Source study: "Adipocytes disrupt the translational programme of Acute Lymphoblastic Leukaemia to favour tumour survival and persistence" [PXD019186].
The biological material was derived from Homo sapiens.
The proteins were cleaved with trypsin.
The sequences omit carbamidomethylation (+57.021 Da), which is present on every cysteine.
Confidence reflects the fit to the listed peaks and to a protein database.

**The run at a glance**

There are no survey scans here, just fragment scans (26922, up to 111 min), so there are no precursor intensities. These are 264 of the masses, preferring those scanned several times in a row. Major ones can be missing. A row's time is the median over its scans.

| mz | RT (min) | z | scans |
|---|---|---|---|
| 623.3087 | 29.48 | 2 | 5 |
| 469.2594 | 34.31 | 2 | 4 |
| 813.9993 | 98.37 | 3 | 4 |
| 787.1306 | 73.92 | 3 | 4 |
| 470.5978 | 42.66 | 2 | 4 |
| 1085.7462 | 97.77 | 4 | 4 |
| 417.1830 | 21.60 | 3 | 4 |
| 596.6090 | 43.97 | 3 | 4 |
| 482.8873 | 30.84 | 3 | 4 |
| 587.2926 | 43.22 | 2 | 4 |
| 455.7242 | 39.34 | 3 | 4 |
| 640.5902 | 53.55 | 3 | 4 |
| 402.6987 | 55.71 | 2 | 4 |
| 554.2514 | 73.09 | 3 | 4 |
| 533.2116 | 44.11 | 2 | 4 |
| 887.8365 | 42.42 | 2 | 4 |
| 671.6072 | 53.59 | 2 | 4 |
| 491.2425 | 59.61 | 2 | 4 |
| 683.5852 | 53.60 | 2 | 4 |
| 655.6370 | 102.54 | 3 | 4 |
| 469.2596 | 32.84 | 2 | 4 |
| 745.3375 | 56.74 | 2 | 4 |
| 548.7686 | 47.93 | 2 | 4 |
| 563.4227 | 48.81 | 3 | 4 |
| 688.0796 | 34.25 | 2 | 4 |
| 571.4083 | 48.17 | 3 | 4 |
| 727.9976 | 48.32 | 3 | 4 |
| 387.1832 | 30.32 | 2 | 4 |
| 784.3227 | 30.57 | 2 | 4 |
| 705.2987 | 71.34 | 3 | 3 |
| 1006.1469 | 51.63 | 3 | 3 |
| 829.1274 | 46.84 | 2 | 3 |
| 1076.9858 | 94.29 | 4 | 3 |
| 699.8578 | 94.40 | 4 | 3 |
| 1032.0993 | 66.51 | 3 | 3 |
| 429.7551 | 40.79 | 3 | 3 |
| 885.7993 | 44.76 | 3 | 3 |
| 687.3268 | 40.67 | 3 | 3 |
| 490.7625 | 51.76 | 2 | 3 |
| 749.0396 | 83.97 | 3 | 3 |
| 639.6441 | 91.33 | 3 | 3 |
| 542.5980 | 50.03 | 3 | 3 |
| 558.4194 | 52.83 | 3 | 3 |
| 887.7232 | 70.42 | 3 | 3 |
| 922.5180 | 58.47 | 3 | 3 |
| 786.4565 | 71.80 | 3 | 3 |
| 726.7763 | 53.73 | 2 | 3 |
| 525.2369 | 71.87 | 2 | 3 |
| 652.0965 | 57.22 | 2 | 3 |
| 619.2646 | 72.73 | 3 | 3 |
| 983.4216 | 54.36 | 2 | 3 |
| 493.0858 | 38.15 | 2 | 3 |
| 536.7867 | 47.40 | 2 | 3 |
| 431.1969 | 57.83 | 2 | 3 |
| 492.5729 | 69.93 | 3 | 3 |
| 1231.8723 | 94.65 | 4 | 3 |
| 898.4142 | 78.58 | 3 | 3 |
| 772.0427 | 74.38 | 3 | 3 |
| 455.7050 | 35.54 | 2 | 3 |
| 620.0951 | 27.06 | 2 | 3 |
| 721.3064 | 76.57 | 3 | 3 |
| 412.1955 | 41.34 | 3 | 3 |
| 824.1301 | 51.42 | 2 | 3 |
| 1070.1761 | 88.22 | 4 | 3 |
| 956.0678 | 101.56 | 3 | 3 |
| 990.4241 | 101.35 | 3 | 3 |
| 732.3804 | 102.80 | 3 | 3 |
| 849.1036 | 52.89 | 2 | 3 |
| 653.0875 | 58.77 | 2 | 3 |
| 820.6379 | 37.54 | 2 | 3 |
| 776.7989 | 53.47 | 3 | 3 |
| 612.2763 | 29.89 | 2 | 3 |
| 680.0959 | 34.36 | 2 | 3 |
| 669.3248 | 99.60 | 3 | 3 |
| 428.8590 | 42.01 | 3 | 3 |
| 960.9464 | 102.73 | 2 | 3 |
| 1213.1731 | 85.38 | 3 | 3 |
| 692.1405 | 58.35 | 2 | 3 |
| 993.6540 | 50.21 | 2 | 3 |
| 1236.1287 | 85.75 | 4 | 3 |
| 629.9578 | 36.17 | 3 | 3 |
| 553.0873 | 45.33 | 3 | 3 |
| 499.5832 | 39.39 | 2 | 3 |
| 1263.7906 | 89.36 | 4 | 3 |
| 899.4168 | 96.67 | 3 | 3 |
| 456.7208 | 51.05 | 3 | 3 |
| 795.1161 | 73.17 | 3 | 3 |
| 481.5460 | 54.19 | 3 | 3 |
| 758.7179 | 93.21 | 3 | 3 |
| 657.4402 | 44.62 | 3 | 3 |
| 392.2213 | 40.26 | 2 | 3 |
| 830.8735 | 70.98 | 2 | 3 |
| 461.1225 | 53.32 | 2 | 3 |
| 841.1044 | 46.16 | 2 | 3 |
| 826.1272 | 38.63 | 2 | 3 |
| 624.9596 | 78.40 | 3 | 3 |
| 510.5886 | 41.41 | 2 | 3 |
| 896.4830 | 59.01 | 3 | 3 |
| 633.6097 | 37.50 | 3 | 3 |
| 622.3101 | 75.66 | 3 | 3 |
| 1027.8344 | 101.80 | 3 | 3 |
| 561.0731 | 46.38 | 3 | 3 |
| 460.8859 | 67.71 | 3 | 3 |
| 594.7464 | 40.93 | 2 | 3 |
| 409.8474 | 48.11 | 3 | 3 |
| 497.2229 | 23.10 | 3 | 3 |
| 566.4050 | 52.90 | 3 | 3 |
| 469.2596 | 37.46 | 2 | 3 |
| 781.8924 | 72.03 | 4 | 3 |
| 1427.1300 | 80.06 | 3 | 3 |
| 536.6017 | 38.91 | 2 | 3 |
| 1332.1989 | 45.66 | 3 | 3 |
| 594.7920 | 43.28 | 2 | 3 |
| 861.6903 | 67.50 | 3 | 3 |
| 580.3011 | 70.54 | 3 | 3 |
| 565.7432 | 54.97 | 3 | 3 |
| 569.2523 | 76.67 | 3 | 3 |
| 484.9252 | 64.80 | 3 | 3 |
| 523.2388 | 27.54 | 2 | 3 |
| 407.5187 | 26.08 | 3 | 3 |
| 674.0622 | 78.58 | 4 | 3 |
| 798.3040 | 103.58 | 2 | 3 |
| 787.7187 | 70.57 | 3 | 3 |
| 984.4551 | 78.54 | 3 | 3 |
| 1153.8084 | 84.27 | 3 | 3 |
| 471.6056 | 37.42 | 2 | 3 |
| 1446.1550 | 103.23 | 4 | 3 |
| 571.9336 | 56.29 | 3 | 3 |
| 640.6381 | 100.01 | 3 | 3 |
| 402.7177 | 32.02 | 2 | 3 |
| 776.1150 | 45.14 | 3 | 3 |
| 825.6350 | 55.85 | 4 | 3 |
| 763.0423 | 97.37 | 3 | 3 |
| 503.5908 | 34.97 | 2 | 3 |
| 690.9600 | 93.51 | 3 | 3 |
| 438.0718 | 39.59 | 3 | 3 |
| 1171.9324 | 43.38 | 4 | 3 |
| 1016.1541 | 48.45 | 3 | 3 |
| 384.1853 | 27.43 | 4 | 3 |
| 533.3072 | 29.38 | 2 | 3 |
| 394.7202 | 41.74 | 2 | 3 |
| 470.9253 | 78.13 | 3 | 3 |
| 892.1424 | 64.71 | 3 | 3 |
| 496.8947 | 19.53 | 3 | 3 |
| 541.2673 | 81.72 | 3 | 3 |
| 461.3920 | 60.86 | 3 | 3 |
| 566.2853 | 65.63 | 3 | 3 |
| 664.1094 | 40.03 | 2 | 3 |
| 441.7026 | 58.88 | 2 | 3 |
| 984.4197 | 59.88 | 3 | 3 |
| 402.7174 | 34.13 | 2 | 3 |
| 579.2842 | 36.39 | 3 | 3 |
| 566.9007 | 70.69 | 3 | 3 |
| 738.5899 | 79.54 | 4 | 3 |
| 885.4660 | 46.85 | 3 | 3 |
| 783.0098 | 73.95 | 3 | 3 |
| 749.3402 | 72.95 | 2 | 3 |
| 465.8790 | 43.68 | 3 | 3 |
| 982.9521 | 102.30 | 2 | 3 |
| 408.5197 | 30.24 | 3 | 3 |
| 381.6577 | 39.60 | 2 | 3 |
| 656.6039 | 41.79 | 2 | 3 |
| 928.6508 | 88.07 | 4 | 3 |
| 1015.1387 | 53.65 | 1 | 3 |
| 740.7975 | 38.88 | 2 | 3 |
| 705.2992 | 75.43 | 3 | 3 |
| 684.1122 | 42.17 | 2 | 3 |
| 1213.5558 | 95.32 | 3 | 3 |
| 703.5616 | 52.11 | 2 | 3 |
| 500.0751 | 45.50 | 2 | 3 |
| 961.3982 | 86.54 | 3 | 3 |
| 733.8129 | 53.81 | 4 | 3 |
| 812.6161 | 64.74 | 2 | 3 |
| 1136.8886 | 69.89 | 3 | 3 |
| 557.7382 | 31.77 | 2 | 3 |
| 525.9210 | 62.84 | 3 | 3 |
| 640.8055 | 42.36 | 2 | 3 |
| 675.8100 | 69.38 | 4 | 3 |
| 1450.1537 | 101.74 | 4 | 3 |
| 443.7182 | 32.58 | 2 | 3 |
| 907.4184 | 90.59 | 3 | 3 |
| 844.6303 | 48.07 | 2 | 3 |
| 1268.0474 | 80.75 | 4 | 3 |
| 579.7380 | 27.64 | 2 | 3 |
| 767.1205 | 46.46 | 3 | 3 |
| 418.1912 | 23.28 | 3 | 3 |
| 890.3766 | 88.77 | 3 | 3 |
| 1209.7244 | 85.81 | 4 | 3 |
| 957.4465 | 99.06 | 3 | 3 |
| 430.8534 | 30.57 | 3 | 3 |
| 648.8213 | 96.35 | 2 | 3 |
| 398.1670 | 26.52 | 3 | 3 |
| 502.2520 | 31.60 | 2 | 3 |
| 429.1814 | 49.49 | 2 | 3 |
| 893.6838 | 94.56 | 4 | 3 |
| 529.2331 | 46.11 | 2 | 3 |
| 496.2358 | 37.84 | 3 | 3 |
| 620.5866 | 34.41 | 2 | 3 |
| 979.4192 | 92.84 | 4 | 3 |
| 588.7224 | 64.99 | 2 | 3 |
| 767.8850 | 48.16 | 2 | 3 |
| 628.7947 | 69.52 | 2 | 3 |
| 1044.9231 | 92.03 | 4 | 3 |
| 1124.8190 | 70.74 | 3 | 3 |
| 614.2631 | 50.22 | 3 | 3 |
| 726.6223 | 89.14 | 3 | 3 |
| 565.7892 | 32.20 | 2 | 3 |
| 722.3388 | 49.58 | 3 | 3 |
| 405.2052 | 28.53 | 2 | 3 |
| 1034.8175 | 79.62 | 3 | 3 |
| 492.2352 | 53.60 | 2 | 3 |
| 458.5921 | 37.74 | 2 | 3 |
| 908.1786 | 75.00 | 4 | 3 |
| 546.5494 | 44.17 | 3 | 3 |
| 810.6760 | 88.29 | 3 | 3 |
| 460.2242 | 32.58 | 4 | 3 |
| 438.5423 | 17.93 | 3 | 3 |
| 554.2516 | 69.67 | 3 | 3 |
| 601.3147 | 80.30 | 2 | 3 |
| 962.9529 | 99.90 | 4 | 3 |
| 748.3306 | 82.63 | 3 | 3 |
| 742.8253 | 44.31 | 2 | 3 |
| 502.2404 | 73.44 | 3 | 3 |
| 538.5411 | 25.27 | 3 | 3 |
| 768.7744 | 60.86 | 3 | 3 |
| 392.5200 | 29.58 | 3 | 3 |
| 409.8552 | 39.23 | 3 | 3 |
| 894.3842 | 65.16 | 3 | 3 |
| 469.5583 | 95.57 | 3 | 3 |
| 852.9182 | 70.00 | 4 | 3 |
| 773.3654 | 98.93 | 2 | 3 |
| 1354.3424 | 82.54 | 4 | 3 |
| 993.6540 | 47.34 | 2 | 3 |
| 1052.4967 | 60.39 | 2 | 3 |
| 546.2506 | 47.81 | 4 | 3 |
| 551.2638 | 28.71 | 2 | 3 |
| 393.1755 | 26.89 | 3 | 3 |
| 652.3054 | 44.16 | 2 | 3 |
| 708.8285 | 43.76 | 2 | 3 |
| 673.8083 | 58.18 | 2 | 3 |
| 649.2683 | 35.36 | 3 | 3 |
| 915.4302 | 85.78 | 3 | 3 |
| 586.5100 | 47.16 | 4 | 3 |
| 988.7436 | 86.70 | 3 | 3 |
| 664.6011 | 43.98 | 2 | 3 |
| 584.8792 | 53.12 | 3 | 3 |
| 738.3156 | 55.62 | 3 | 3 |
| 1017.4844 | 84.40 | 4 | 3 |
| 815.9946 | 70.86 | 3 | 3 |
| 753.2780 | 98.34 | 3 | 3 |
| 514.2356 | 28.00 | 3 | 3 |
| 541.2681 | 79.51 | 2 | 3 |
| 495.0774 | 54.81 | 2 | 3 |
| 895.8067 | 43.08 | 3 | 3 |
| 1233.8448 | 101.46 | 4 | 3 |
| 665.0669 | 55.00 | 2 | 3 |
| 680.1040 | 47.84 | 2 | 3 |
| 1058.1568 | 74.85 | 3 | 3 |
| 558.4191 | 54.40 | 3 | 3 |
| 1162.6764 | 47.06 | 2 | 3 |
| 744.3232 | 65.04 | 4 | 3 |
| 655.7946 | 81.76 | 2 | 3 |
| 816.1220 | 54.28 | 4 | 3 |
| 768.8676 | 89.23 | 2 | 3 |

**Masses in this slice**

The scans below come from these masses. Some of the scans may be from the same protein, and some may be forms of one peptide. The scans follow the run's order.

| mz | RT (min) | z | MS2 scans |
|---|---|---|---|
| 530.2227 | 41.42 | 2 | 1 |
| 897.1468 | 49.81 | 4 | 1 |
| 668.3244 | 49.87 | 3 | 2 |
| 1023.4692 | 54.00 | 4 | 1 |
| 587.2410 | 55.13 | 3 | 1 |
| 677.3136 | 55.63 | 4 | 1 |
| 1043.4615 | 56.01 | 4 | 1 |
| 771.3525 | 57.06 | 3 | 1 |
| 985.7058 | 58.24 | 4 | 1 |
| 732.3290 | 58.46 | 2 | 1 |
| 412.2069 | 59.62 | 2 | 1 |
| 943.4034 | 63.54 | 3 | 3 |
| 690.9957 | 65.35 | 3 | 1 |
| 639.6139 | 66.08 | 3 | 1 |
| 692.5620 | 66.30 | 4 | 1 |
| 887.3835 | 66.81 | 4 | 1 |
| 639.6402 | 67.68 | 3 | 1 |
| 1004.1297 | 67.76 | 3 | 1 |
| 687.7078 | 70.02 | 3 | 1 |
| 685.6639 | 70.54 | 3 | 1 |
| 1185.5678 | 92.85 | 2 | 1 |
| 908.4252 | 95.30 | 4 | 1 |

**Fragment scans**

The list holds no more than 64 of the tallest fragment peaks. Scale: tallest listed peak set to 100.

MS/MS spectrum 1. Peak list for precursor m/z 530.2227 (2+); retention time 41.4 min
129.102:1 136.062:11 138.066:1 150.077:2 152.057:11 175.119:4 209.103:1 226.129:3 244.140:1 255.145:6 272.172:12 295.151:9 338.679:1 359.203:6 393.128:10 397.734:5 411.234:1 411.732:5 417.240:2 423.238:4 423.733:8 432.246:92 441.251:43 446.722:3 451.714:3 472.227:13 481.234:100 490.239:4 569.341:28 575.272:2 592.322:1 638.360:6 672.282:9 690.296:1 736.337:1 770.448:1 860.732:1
Shortlist:
* S[Phospho]RS[Phospho]PLSPR, high
Source protein: Non-structural maintenance of chromosomes element 4 homolog A (NSMCE4A, Q9NXX6)
What each peak is: 175.119 = y1, 226.129 = b2-H3PO4, 255.145 = y2-NH3, 272.172 = y2, 359.203 = y3, 393.128 = b3-H3PO4, 397.734 = y7-H3PO4^2, 446.722 = y7^2, 481.234 = precursor-H3PO4^2, 569.341 = y5, 638.360 = y6-H3PO4, 690.296 = b6-H3PO4, 736.337 = y6

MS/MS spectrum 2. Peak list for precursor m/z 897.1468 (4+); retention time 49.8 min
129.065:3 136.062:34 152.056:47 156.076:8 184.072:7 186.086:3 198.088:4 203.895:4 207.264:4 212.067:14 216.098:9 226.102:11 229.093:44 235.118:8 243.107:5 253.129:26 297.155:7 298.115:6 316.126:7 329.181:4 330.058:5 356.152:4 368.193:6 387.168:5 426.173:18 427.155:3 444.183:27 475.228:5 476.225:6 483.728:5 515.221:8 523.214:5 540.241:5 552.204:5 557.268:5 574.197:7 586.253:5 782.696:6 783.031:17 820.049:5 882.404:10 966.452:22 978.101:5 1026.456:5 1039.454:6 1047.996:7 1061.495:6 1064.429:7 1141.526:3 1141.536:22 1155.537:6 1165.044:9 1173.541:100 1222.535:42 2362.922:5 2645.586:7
Shortlist:
* NNSQIASGQNQPQAAAGSHQLSM[Oxidation]GQPHNAAGPS[Phospho]PH, fairly high
Source protein: Rho GTPase-activating protein 17 (ARHGAP17, Q68EM7)
What each peak is: 129.065 = internal AG, 156.076 = y1, 186.086 = internal GQ, 198.088 = internal SQ-H2O, 212.067 = b2-NH3, 216.098 = internal SQ, 229.093 = b2, 235.118 = y2-H2O, 243.107 = internal QN, 253.129 = y2, 297.155 = internal PQA, 298.115 = b3-H2O, 316.126 = b3, 329.181 = internal SQI, 368.193 = internal PQAA, 426.173 = b4-H2O, 427.155 = b4-NH3, 444.183 = b4, 476.225 = y5-H3PO4, 483.728 = y10-H3PO4^2, 540.241 = b5-NH3, 557.268 = b5, 574.197 = y5, 882.404 = b9-H2O, 966.452 = y10-H3PO4, 1064.429 = y10, 1173.541 = y24-H3PO4^2, 1222.535 = y24^2

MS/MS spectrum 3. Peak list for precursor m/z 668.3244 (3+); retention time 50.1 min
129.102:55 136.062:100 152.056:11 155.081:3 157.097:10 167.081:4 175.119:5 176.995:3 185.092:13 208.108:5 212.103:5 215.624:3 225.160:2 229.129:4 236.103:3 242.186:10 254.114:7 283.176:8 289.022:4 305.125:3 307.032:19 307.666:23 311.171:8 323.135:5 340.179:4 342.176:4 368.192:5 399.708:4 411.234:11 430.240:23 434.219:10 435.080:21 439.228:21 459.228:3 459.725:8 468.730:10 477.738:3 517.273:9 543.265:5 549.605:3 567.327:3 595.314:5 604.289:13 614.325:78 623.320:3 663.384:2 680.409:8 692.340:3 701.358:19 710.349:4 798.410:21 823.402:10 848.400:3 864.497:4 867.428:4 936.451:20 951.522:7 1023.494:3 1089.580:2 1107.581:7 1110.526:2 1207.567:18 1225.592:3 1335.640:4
Shortlist:
* LKPGGVGAPSSSS[Phospho]PSPSPSAR, fairly high
Source protein: Symplekin (SYMPK, Q92797)
What each peak is: 175.119 = y1, 212.103 = internal PGG, 215.624 = y4^2, 225.160 = b2-NH3, 229.129 = y2-NH3, 242.186 = b2, 283.176 = internal KPG, 307.666 = y6^2, 311.171 = internal PGGV, 342.176 = y7-H2O^2, 368.192 = internal PGGVG, 399.708 = y8^2, 430.240 = y4, 434.219 = y9-H3PO4^2, 439.228 = internal PGGVGA, 477.738 = y10-H3PO4^2, 517.273 = y5, 614.325 = y6, 663.384 = b8-NH3, 680.409 = b8, 701.358 = y7, 798.410 = y8, 864.497 = b10, 867.428 = y9-H3PO4, 951.522 = b11, 1107.581 = b13-H3PO4

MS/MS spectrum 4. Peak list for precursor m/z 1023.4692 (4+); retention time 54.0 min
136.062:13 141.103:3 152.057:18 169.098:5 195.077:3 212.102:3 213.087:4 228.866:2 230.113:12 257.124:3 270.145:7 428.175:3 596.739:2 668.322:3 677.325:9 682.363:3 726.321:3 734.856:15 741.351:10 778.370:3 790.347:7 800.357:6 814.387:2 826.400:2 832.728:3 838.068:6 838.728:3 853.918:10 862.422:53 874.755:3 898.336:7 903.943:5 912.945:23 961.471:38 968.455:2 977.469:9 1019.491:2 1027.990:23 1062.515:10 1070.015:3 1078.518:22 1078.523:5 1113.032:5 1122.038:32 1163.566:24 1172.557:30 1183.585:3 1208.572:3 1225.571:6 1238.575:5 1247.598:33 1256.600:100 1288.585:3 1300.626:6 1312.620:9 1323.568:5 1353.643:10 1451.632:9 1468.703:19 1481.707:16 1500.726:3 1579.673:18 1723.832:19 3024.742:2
Shortlist:
* TQS[Phospho]EESRPQSLQQPATSTTETPASPAHTTPQTQSTSGR, low
* TQSEES[Phospho]RPQSLQQPATSTTETPASPAHTTPQTQSTSGR, low
Source protein: Cyclic AMP-dependent transcription factor ATF-2 (ATF2, P15336)
What each peak is, taking the likeliest candidate: 141.103 = internal PA-CO, 169.098 = internal PA, 212.102 = b2-H2O, 213.087 = b2-NH3, 230.113 = b2, 257.124 = internal QQ, 270.145 = internal PAT, 428.175 = b4-H3PO4, 596.739 = b10-H2O^2, 677.325 = b12-H3PO4^2, 726.321 = b12^2, 734.856 = y14^2, 741.351 = b13-H3PO4^2, 778.370 = y15^2, 790.347 = b13^2, 800.357 = b7-H3PO4, 838.068 = y25^3, 853.918 = y17-NH3^2, 862.422 = y17^2, 898.336 = b7, 903.943 = y18-H2O^2, 912.945 = y18^2, 961.471 = y9, 968.455 = y19-H2O^2, 977.469 = y19^2, 1019.491 = y20-NH3^2, 1027.990 = y20^2, 1062.515 = y10, 1070.015 = y21-NH3^2, 1078.518 = y21^2, 1113.032 = y22-H2O^2, 1122.038 = y22^2, 1163.566 = y11, 1172.557 = y23^2, 1225.571 = b11-H3PO4, 1247.598 = y25-H2O^2, 1256.600 = y25^2, 1300.626 = y12, 1323.568 = b11, 1353.643 = b12-H3PO4, 1451.632 = b12, 1468.703 = y14, 1481.707 = b13-H3PO4, 1579.673 = b13, 1723.832 = y17

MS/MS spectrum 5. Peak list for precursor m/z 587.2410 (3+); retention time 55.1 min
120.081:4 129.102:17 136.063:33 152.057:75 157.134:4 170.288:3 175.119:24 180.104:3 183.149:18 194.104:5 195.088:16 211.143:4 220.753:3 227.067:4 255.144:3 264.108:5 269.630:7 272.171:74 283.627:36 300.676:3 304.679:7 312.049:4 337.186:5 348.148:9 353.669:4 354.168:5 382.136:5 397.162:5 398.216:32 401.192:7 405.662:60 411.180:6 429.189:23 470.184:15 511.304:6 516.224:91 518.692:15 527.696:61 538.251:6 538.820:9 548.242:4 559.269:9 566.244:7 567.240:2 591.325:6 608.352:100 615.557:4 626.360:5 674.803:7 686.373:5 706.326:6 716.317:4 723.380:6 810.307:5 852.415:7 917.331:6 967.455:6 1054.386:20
Shortlist:
* HGSFHEDEDPIGS[Phospho]PR, high
Source protein: Msx2-interacting protein (SPEN, Q96T58)
What each peak is: 120.081 = imm F, 175.119 = y1, 183.149 = internal PI-CO, 195.088 = b2, 211.143 = internal PI, 255.144 = y2-NH3, 264.108 = b3-H2O, 272.171 = y2, 283.627 = b5^2, 304.679 = y6-H3PO4^2, 348.148 = b6^2, 353.669 = y6^2, 382.136 = internal HED, 398.216 = y4-H3PO4, 401.192 = a4, 405.662 = b7^2, 411.180 = y7^2, 429.189 = b4, 470.184 = b8^2, 511.304 = y5-H3PO4, 518.692 = b9-H2O^2, 527.696 = b9^2, 538.251 = a5, 548.242 = b5-H2O, 566.244 = b5, 608.352 = y6-H3PO4, 706.326 = y6, 723.380 = y7-H3PO4, 810.307 = b7, 852.415 = y8-H3PO4, 967.455 = y9-H3PO4, 1054.386 = b9

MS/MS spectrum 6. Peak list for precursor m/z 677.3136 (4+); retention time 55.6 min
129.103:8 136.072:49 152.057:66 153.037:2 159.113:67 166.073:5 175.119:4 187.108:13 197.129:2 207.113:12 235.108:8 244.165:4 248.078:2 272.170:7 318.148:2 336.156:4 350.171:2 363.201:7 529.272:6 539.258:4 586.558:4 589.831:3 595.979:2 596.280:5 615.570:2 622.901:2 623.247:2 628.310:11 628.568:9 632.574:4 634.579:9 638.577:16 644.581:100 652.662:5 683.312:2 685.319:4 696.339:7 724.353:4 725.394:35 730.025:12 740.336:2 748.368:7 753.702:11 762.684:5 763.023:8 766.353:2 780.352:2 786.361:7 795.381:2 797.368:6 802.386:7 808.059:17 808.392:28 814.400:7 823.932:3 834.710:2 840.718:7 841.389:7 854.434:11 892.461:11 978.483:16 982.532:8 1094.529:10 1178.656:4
Shortlist:
* SVYATMGDHENRS[Phospho]PVKEPVEQPR, high
Source protein: Msx2-interacting protein (SPEN, Q96T58)
What each peak is: 159.113 = a2, 175.119 = y1, 187.108 = b2, 272.170 = y2, 336.156 = internal YAT, 350.171 = b3, 363.201 = y6^2, 529.272 = y4, 589.831 = y10^2, 685.319 = y17^3, 725.394 = y6, 762.684 = y19^3, 763.023 = y19^3 13C, 786.361 = y20^3, 823.932 = y14-H3PO4^2, 840.718 = y21^3, 854.434 = y7, 892.461 = y15-H3PO4^2, 978.483 = y17-H3PO4^2, 982.532 = y8, 1094.529 = y19-H3PO4^2, 1178.656 = y10

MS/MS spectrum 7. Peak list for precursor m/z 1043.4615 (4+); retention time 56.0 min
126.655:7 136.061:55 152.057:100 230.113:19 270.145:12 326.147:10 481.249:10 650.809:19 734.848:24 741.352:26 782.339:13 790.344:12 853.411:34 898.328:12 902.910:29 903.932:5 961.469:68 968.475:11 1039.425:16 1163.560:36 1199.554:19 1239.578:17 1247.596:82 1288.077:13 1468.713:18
Shortlist:
* TQS[Phospho]EESRPQSLQQPATSTTETPAS[Phospho]PAHTTPQTQSTSGR, very low
* TQSEES[Phospho]RPQSLQQPATSTTETPAS[Phospho]PAHTTPQTQSTSGR, very low
* TQSEESRPQS[Phospho]LQQPATSTTETPAS[Phospho]PAHTTPQTQSTSGR, very low
* TQS[Phospho]EESRPQSLQQPATSTTET[Phospho]PASPAHTTPQTQSTSGR, very low
Source protein: Cyclic AMP-dependent transcription factor ATF-2 (ATF2, P15336), if the peptide is right
What each peak is, taking the likeliest candidate: 230.113 = b2, 270.145 = internal PAT, 650.809 = y12^2, 741.352 = b13-H3PO4^2, 790.344 = b13^2, 853.411 = y17-H3PO4^2, 898.328 = b7, 903.932 = y18-H3PO4^2, 961.469 = y9, 1163.560 = y11, 1247.596 = y25-H3PO4^2, 1288.077 = y25-NH3^2, 1468.713 = y14

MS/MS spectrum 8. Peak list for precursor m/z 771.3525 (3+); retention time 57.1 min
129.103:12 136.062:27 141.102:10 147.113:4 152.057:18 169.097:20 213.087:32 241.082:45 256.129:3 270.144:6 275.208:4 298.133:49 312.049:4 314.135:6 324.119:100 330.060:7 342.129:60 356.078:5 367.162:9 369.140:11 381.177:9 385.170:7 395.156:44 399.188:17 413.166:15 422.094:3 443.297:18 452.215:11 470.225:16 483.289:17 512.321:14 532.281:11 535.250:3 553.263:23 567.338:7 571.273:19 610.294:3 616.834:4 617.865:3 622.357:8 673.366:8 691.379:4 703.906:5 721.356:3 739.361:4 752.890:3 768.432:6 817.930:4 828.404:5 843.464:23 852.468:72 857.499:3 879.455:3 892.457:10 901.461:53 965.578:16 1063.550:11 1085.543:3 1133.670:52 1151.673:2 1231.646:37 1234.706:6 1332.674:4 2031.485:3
Shortlist:
* [Acetyl]-S[Phospho]ETAPAETATPAPVEKS[Phospho]PAKK, fairly high
* [Acetyl]-SET[Phospho]APAETATPAPVEKS[Phospho]PAKK, very low
Source protein: Histone H1.5 (H1-5, P16401)
What each peak is, taking the likeliest candidate: 129.103 = y1-H2O, 141.102 = internal AP-CO, 147.113 = y1, 169.097 = internal AP, 241.082 = b2-H3PO4, 270.144 = internal TAP, 275.208 = y2, 342.129 = b3-H3PO4, 399.188 = internal ETAP, 413.166 = b4-H3PO4, 422.094 = b3-H2O, 443.297 = y4, 470.225 = internal PAETA, 483.289 = y9-H3PO4^2, 512.321 = y5-H3PO4, 532.281 = y9^2, 567.338 = y11-H3PO4^2, 571.273 = internal PAETAT, 610.294 = y5, 617.865 = y12-H3PO4^2, 622.357 = internal PAPVEK, 703.906 = y14-H3PO4^2, 721.356 = y6-NH3, 752.890 = y14^2, 768.432 = y15-H3PO4^2, 852.468 = y17-H3PO4^2, 892.457 = y17-H2O^2, 901.461 = y17^2, 965.578 = y9-H3PO4, 1063.550 = y9, 1133.670 = y11-H3PO4, 1231.646 = y11, 1234.706 = y12-H3PO4

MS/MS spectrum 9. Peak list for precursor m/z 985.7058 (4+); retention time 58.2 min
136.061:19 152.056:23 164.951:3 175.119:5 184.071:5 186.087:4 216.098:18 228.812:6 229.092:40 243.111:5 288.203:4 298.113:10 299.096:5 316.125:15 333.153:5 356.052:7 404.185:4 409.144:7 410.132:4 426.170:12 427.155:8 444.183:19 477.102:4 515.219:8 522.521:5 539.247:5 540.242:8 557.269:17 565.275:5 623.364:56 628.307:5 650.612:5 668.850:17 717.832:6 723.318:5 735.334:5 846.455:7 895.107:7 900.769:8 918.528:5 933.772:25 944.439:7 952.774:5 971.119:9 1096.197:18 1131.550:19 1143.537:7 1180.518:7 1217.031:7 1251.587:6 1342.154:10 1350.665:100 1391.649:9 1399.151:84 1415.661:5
Relative to scan 2, the neutral mass is about 354.24 Da heavier. Shared peaks include scan 2's b2, b3, b4 and b5.
Shortlist:
* NNSQIASGQNQPQAAAGSHQLSMGQPHNAAGPS[Phospho]PHTLR, fairly high
Source protein: Rho GTPase-activating protein 17 (ARHGAP17, Q68EM7)
What each peak is: 175.119 = y1, 186.087 = internal GQ, 216.098 = internal SQ, 229.092 = b2, 243.111 = internal QN, 288.203 = y2, 298.113 = b3-H2O, 299.096 = b3-NH3, 316.125 = b3, 426.170 = b4-H2O, 427.155 = b4-NH3, 444.183 = b4, 539.247 = b5-H2O, 540.242 = b5-NH3, 557.269 = b5, 623.364 = y5, 628.307 = b6, 668.850 = y13-H3PO4^2, 717.832 = y13^2, 846.455 = y8-H3PO4, 944.439 = y8, 1131.550 = y22-H3PO4^2, 1143.537 = y21-NH3^2, 1180.518 = y22^2, 1251.587 = y24^2, 1350.665 = y27-H3PO4^2

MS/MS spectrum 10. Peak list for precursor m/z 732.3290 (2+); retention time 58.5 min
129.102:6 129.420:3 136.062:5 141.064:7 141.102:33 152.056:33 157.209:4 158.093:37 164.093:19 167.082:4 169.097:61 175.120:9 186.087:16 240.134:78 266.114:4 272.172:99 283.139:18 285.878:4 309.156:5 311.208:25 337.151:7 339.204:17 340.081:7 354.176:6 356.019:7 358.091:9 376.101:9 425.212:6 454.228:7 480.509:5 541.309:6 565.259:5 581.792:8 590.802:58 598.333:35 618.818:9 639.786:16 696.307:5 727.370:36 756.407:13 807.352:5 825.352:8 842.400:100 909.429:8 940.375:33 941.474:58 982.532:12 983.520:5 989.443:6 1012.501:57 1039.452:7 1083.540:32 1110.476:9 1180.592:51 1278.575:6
Shortlist:
* NAPAAVDEGSIS[Phospho]PR, fairly high
* NAPAAVDEGS[Phospho]ISPR, very low
Source protein: DNA excision repair protein ERCC-5 (ERCC5, P28715)
What each peak is, taking the likeliest candidate: 141.102 = internal AP-CO, 158.093 = a2, 169.097 = internal AP, 175.120 = y1, 186.087 = b2, 240.134 = internal APA, 266.114 = b3-NH3, 272.172 = y2, 283.139 = b3, 337.151 = b4-NH3, 339.204 = internal PAAV, 354.176 = b4, 425.212 = b5, 454.228 = internal PAAVD, 541.309 = y5-H3PO4, 590.802 = y12-H3PO4^2, 598.333 = y6-H3PO4, 639.786 = y12^2, 696.307 = y6, 727.370 = y7-H3PO4, 807.352 = b9-H2O, 825.352 = y7, 842.400 = y8-H3PO4, 940.375 = y8, 941.474 = y9-H3PO4, 1012.501 = y10-H3PO4, 1039.452 = y9, 1083.540 = y11-H3PO4, 1110.476 = y10, 1180.592 = y12-H3PO4, 1278.575 = y12

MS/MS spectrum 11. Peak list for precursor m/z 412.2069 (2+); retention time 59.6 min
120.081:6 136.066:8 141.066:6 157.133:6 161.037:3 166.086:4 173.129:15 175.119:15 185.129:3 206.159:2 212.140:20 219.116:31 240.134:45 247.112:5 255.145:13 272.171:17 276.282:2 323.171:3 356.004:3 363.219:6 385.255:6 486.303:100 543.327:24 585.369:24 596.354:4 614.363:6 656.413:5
Shortlist:
* S[Phospho]AVTLPR, high
Source protein: MAP7 domain-containing protein 1 (MAP7D1, Q3KQU3)
What each peak is: 141.066 = b2-H3PO4, 175.119 = y1, 240.134 = b3-H3PO4, 255.145 = y2-NH3, 272.171 = y2, 363.219 = precursor-H3PO4^2, 385.255 = y3, 486.303 = y4, 585.369 = y5, 656.413 = y6

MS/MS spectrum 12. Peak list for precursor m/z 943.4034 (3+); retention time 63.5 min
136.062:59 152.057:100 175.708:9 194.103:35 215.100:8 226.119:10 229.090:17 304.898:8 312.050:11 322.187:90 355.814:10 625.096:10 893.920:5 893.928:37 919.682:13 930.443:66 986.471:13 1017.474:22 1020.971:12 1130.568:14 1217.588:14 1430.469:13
Shortlist:
* VDSSTNSSPS[Phospho]PQQSESLSPAHTSDFR, very low
* VDSSTNSS[Phospho]PSPQQSESLSPAHTSDFR, very low
* VDSSTNS[Phospho]SPSPQQSESLSPAHTSDFR, very low
* VDSS[Phospho]TNSSPSPQQSESLSPAHTSDFR, very low
Source protein: B-cell CLL/lymphoma 7 protein family member B (BCL7B, Q9BQE9), if the peptide is right
What each peak is, taking the likeliest candidate: 215.100 = b2, 322.187 = y2, 893.920 = y16^2, 930.443 = y8, 1017.474 = y9, 1130.568 = y10, 1217.588 = y11

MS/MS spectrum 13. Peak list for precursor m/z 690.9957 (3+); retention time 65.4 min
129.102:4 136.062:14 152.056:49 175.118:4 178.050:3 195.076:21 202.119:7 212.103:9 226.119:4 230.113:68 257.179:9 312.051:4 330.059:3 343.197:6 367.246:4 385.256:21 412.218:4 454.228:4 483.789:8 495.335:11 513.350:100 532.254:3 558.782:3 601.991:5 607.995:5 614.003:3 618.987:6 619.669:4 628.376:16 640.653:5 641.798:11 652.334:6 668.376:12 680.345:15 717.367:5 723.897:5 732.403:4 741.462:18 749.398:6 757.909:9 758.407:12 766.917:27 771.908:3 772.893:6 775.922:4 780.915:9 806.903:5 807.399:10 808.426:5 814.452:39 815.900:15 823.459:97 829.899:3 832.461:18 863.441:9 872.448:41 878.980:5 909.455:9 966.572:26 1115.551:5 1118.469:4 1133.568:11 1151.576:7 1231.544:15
Shortlist:
* TQLS[Phospho]QGRSS[Phospho]PQLDPLRK, fairly high
* TQLS[Phospho]QGRS[Phospho]SPQLDPLRK, very low
Source protein: Protein LSM14 homolog A (LSM14A, Q8ND56)
What each peak is, taking the likeliest candidate: 129.102 = y1-H2O, 202.119 = a2, 212.103 = b2-H2O, 226.119 = internal PQ, 230.113 = b2, 257.179 = y4^2, 343.197 = b3, 367.246 = internal PLR, 412.218 = b4-H3PO4, 454.228 = internal PQLD, 483.789 = y8^2, 513.350 = y4, 628.376 = y5, 668.376 = y12-H3PO4^2, 680.345 = y11-NH3^2, 717.367 = y12^2, 732.403 = y13-H3PO4^2, 741.462 = y6, 815.900 = y14-H3PO4^2, 872.448 = y15-H3PO4^2, 966.572 = y8, 1115.551 = y9-H2O, 1133.568 = y9

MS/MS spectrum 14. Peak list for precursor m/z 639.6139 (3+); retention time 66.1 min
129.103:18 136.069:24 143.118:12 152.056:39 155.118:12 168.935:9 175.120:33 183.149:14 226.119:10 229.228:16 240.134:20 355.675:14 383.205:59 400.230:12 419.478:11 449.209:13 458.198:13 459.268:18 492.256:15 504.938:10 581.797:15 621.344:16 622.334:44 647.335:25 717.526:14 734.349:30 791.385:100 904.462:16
Shortlist:
* SGSS[Phospho]MKEEPLGSGMNAVR, very low
* S[Phospho]GSSMKEEPLGSGMNAVR, very low
* SGS[Phospho]SMKEEPLGSGMNAVR, very low
Source protein: Transcription factor COE1 (EBF1, Q9UH73)
What each peak is, taking the likeliest candidate: 175.120 = y1, 458.198 = b9-H3PO4^2, 459.268 = y4, 492.256 = y10-H2O^2, 647.335 = y6, 734.349 = y7, 791.385 = y8, 904.462 = y9

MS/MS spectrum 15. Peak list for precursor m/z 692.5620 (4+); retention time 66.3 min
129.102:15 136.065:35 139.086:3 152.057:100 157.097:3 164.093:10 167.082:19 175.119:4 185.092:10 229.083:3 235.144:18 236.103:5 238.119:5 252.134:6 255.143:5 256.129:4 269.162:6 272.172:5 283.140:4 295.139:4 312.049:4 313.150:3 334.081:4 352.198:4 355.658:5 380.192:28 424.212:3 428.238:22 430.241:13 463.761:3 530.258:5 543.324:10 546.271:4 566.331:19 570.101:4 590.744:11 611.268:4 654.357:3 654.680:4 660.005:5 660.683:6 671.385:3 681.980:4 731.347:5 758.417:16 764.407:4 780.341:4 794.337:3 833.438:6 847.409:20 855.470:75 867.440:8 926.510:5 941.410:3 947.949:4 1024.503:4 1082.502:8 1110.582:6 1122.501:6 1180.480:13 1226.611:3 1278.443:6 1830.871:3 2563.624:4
Shortlist:
* S[Phospho]PS[Phospho]PPTQHTGQPPGQPSAPSQLSAPR, medium
* SPS[Phospho]PPTQHT[Phospho]GQPPGQPSAPSQLSAPR, very low
* S[Phospho]PSPPTQHT[Phospho]GQPPGQPSAPSQLSAPR, very low
Source protein: Rho GTPase-activating protein 17 (ARHGAP17, Q68EM7), if the peptide is right
What each peak is, taking the likeliest candidate: 167.082 = b2-H3PO4, 175.119 = y1, 238.119 = internal PSA-H2O, 252.134 = internal PPG, 255.143 = y2-NH3, 256.129 = internal PSA, 272.172 = y2, 283.140 = internal GQP, 295.139 = internal QPS-H2O, 313.150 = internal QPS, 334.081 = b3-H3PO4, 380.192 = internal GQPP, 428.238 = y8^2, 430.241 = y4, 463.761 = y9^2, 543.324 = y5, 590.744 = b11-H3PO4^2, 654.357 = y6-NH3, 671.385 = y6, 758.417 = y7, 780.341 = b15-H3PO4^2, 855.470 = y8, 926.510 = y9, 1110.582 = y11, 1180.480 = b11-H3PO4, 1278.443 = b11

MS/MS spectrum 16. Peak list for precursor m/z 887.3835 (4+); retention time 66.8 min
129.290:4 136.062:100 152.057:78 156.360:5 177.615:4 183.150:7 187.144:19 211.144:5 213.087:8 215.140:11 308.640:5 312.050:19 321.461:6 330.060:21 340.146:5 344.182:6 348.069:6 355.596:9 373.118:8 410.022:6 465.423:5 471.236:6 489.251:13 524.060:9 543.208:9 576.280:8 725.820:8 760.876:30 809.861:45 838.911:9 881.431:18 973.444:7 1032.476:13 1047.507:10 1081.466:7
Shortlist:
* TLETQPLAPDCCPSDQDPAPAHPS[Phospho]PHASPMNK, fairly high
Source protein: Telomerase Cajal body protein 1 (WRAP53, Q9BUR4)
What each peak is: 187.144 = a2, 215.140 = b2, 344.182 = b3, 373.118 = internal PDC, 471.236 = y4-H2O, 489.251 = y4, 543.208 = internal PSDQD, 576.280 = y5, 725.820 = y13^2, 760.876 = y15-H3PO4^2, 809.861 = y15^2, 881.431 = y8, 1047.507 = y10-H3PO4

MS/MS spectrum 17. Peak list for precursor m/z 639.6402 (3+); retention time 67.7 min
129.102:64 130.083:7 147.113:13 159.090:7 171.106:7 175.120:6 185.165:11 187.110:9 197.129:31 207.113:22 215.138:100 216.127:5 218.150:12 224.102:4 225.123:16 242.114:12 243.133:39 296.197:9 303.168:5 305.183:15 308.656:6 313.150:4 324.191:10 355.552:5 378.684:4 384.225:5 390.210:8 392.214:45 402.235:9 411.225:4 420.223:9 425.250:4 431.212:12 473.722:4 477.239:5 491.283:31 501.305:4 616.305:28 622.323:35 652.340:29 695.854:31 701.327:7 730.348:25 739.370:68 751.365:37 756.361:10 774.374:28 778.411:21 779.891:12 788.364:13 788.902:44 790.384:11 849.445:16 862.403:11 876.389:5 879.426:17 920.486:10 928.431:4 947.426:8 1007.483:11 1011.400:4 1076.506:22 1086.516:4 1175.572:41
Shortlist:
* ELVSSKVS[Phospho]GAQEMVSSAK, high
Source protein: Perilipin-3 (PLIN3, O60664)
What each peak is: 129.102 = y1-H2O, 147.113 = y1, 215.138 = a2, 218.150 = y2, 225.123 = b2-H2O, 243.133 = b2, 303.168 = internal SSK, 305.183 = y3, 324.191 = b3-H2O, 392.214 = y4, 402.235 = internal VSSK, 411.225 = b4-H2O, 431.212 = y8-H2O^2, 491.283 = y5, 622.323 = y6, 652.340 = y13-H3PO4^2, 695.854 = y14-H3PO4^2, 701.327 = y13^2, 739.370 = y15-H3PO4^2, 751.365 = y7, 788.364 = y15^2, 788.902 = y16-H3PO4^2, 862.403 = y8-NH3, 879.426 = y8, 1007.483 = y10, 1076.506 = y11-H3PO4, 1175.572 = y12-H3PO4

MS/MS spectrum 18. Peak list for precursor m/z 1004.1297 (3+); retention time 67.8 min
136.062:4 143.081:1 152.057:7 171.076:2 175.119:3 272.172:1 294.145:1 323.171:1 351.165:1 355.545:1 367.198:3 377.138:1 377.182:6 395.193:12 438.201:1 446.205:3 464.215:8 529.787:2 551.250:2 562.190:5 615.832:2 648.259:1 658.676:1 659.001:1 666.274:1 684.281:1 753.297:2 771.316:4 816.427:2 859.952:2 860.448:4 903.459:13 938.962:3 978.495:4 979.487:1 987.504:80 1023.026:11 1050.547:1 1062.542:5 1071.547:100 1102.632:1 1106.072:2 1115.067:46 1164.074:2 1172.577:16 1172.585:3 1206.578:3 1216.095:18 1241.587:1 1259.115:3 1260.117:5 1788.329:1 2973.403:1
Shortlist:
* [Gln->pyro-Glu]-QLS[Phospho]TSSDSPAPASSSSQVTASTSQQPVRR, medium
* [Gln->pyro-Glu]-QLST[Phospho]SSDSPAPASSSSQVTASTSQQPVRR, very low
* [Gln->pyro-Glu]-QLSTS[Phospho]SDSPAPASSSSQVTASTSQQPVRR, very low
Source protein: KAT8 regulatory NSL complex subunit 1 (KANSL1, Q7Z3B3)
What each peak is, taking the likeliest candidate: 175.119 = y1, 294.145 = b3-H3PO4, 395.193 = b4-H3PO4, 529.787 = y9^2, 562.190 = b5-H2O, 615.832 = y11^2, 684.281 = b7-H3PO4, 771.316 = b8-H3PO4, 816.427 = y15^2, 903.459 = y17^2, 978.495 = y19-H2O^2, 987.504 = y19^2, 1023.026 = y20^2, 1062.542 = y21-H2O^2, 1071.547 = y21^2, 1115.067 = y22^2, 1164.074 = y23-NH3^2, 1172.577 = y23^2, 1216.095 = y24^2

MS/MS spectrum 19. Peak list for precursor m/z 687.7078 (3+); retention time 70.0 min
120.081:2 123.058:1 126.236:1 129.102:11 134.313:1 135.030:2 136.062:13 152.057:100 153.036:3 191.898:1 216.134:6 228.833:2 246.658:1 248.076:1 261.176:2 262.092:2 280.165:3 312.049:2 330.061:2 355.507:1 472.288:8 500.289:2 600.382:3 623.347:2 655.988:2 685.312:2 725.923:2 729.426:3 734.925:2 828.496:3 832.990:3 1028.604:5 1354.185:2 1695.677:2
Shortlist:
* SKT[Phospho]PVQAAAVSIVEKPVTR, fairly high
Source protein: Msx2-interacting protein (SPEN, Q96T58)
What each peak is: 216.134 = b2, 472.288 = y4, 600.382 = y5, 623.347 = b6-H3PO4, 725.923 = y14-H2O^2, 729.426 = y6, 734.925 = y14^2, 828.496 = y7, 832.990 = y16^2, 1028.604 = y9

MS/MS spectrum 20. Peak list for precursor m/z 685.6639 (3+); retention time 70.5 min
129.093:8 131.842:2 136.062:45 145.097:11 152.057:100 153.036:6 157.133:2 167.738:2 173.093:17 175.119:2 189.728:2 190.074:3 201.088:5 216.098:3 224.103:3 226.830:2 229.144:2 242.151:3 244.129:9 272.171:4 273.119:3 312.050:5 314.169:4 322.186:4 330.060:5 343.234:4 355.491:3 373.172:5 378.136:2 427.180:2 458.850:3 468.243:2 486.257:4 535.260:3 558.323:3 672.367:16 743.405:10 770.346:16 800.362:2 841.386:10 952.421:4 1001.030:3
Shortlist:
* TAAELLQSQGSQAGGSQT[Phospho]LK, low
* TAAELLQSQGSQAGGS[Phospho]QTLK, very low
Source protein: Septin-6 (SEPTIN6, Q14141)
What each peak is, taking the likeliest candidate: 145.097 = a2, 173.093 = b2, 244.129 = b3, 273.119 = internal SQG, 314.169 = internal AEL, 343.234 = y3-H3PO4, 373.172 = b4, 468.243 = b5-H2O, 486.257 = b5, 558.323 = y5-H3PO4, 672.367 = y7-H3PO4, 743.405 = y8-H3PO4, 770.346 = y7, 841.386 = y8, 952.421 = y9-NH3

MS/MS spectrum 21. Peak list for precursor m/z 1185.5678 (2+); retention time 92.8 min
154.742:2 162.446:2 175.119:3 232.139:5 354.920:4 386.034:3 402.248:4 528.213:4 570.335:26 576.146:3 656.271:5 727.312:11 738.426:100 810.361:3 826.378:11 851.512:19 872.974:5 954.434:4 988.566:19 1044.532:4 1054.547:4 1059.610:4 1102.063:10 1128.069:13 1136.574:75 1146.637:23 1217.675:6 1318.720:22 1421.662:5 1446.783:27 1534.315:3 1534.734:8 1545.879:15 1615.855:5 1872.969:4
Shortlist:
* S[Phospho]PTMEQAVQTASAHLPAPAAVGR, fairly high
* SPT[Phospho]MEQAVQTASAHLPAPAAVGR, very low
Source protein: Protein LSM14 homolog A (LSM14A, Q8ND56)
What each peak is, taking the likeliest candidate: 175.119 = y1, 232.139 = y2, 402.248 = y4, 528.213 = b5-H3PO4, 570.335 = y6, 656.271 = b6-H3PO4, 727.312 = b7-H3PO4, 738.426 = y8, 826.378 = b8-H3PO4, 851.512 = y9, 872.974 = y18^2, 954.434 = b9-H3PO4, 988.566 = y10, 1044.532 = y21-H2O^2, 1059.610 = y11, 1102.063 = y22^2, 1136.574 = precursor-H3PO4^2, 1146.637 = y12, 1217.675 = y13, 1318.720 = y14, 1421.662 = b14-H3PO4, 1446.783 = y15, 1534.734 = b15-H3PO4

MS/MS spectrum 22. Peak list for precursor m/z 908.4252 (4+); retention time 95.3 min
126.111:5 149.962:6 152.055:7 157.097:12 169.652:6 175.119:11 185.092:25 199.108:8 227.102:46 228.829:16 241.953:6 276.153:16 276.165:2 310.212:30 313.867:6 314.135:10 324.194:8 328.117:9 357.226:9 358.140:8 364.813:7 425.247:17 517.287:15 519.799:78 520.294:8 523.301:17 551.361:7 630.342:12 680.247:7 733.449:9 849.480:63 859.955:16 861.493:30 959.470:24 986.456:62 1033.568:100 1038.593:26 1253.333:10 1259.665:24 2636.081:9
Shortlist:
* SRIPS[Phospho]PLQPEMQGTPDDEPSEPEPSPSTLIYR, fairly high
Source protein: Protein lin-37 homolog (LIN37, Q96GY3)
What each peak is: 157.097 = internal PS-CO, 175.119 = y1, 185.092 = internal PS, 199.108 = internal TP, 227.102 = internal PE, 314.135 = internal TPD, 324.194 = y5-H2O^2, 328.117 = internal PDD, 357.226 = b3, 425.247 = y7^2, 517.287 = y9^2, 523.301 = b5-H3PO4, 630.342 = y11^2, 849.480 = y7, 861.493 = b8-H3PO4, 959.470 = b8, 1033.568 = y9, 1259.665 = y11

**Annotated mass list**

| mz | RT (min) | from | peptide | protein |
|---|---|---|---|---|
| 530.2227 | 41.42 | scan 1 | S[Phospho]RS[Phospho]PLSPR | NSMCE4A |
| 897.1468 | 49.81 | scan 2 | NNSQIASGQNQPQAAAGSHQLSM[Oxidation]GQPHNAAGPS[Phospho]PH | ARHGAP17 |
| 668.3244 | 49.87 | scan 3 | LKPGGVGAPSSSS[Phospho]PSPSPSAR | SYMPK |
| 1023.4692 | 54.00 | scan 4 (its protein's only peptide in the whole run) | TQS[Phospho]EESRPQSLQQPATSTTETPASPAHTTPQTQSTSGR (site uncertain) | ATF2 (rests on one peptide) |
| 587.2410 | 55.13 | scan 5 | HGSFHEDEDPIGS[Phospho]PR | SPEN |
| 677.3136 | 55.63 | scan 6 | SVYATMGDHENRS[Phospho]PVKEPVEQPR | SPEN |
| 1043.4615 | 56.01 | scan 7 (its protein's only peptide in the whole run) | TQS[Phospho]EESRPQSLQQPATSTTETPAS[Phospho]PAHTTPQTQSTSGR (only a guess) | ATF2, if the peptide is right (rests on one peptide) |
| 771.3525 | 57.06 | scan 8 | [Acetyl]-S[Phospho]ETAPAETATPAPVEKS[Phospho]PAKK (site uncertain) | H1-5 |
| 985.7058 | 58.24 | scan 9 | NNSQIASGQNQPQAAAGSHQLSMGQPHNAAGPS[Phospho]PHTLR | ARHGAP17 |
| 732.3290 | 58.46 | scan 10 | NAPAAVDEGSIS[Phospho]PR (site uncertain) | ERCC5 |
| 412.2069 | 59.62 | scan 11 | S[Phospho]AVTLPR | MAP7D1 |
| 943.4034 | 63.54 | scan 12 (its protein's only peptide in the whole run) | VDSSTNSSPS[Phospho]PQQSESLSPAHTSDFR (only a guess) | BCL7B, if the peptide is right (rests on one peptide) |
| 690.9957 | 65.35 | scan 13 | TQLS[Phospho]QGRSS[Phospho]PQLDPLRK (site uncertain) | LSM14A |
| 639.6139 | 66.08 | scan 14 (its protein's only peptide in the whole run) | SGSS[Phospho]MKEEPLGSGMNAVR (site uncertain) | EBF1 (rests on one peptide) |
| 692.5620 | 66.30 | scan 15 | S[Phospho]PS[Phospho]PPTQHTGQPPGQPSAPSQLSAPR (uncertain) | ARHGAP17, if the peptide is right |
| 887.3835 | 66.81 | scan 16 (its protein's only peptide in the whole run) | TLETQPLAPDCCPSDQDPAPAHPS[Phospho]PHASPMNK | WRAP53 (rests on one peptide) |
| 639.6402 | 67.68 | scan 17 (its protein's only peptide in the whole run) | ELVSSKVS[Phospho]GAQEMVSSAK | PLIN3 (rests on one peptide) |
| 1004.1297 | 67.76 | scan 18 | [Gln->pyro-Glu]-QLS[Phospho]TSSDSPAPASSSSQVTASTSQQPVRR (site uncertain) | KANSL1 |
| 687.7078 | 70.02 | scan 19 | SKT[Phospho]PVQAAAVSIVEKPVTR | SPEN |
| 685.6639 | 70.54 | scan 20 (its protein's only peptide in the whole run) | TAAELLQSQGSQAGGSQT[Phospho]LK (site uncertain) | SEPTIN6 (rests on one peptide) |
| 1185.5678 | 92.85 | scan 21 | S[Phospho]PTMEQAVQTASAHLPAPAAVGR (site uncertain) | LSM14A |
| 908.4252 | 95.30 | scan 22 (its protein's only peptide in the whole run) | SRIPS[Phospho]PLQPEMQGTPDDEPSEPEPSPSTLIYR | LIN37 (rests on one peptide) |

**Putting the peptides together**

- Scans 2 and 9: 2 peptides of Rho GTPase-activating protein 17 (ARHGAP17, Q68EM7). These scans cover residues 593-630 of its 881 residues. Scan 15 may belong here too.
- Scans 5, 6 and 19: 3 peptides of Msx2-interacting protein (SPEN, Q96T58). These scans cover residues 1266-1280, 1824-1842 and 1906-1928 of its 3664 residues.
- Scans 13 and 21: 2 peptides of Protein LSM14 homolog A (LSM14A, Q8ND56). These scans cover residues 175-214 of its 463 residues.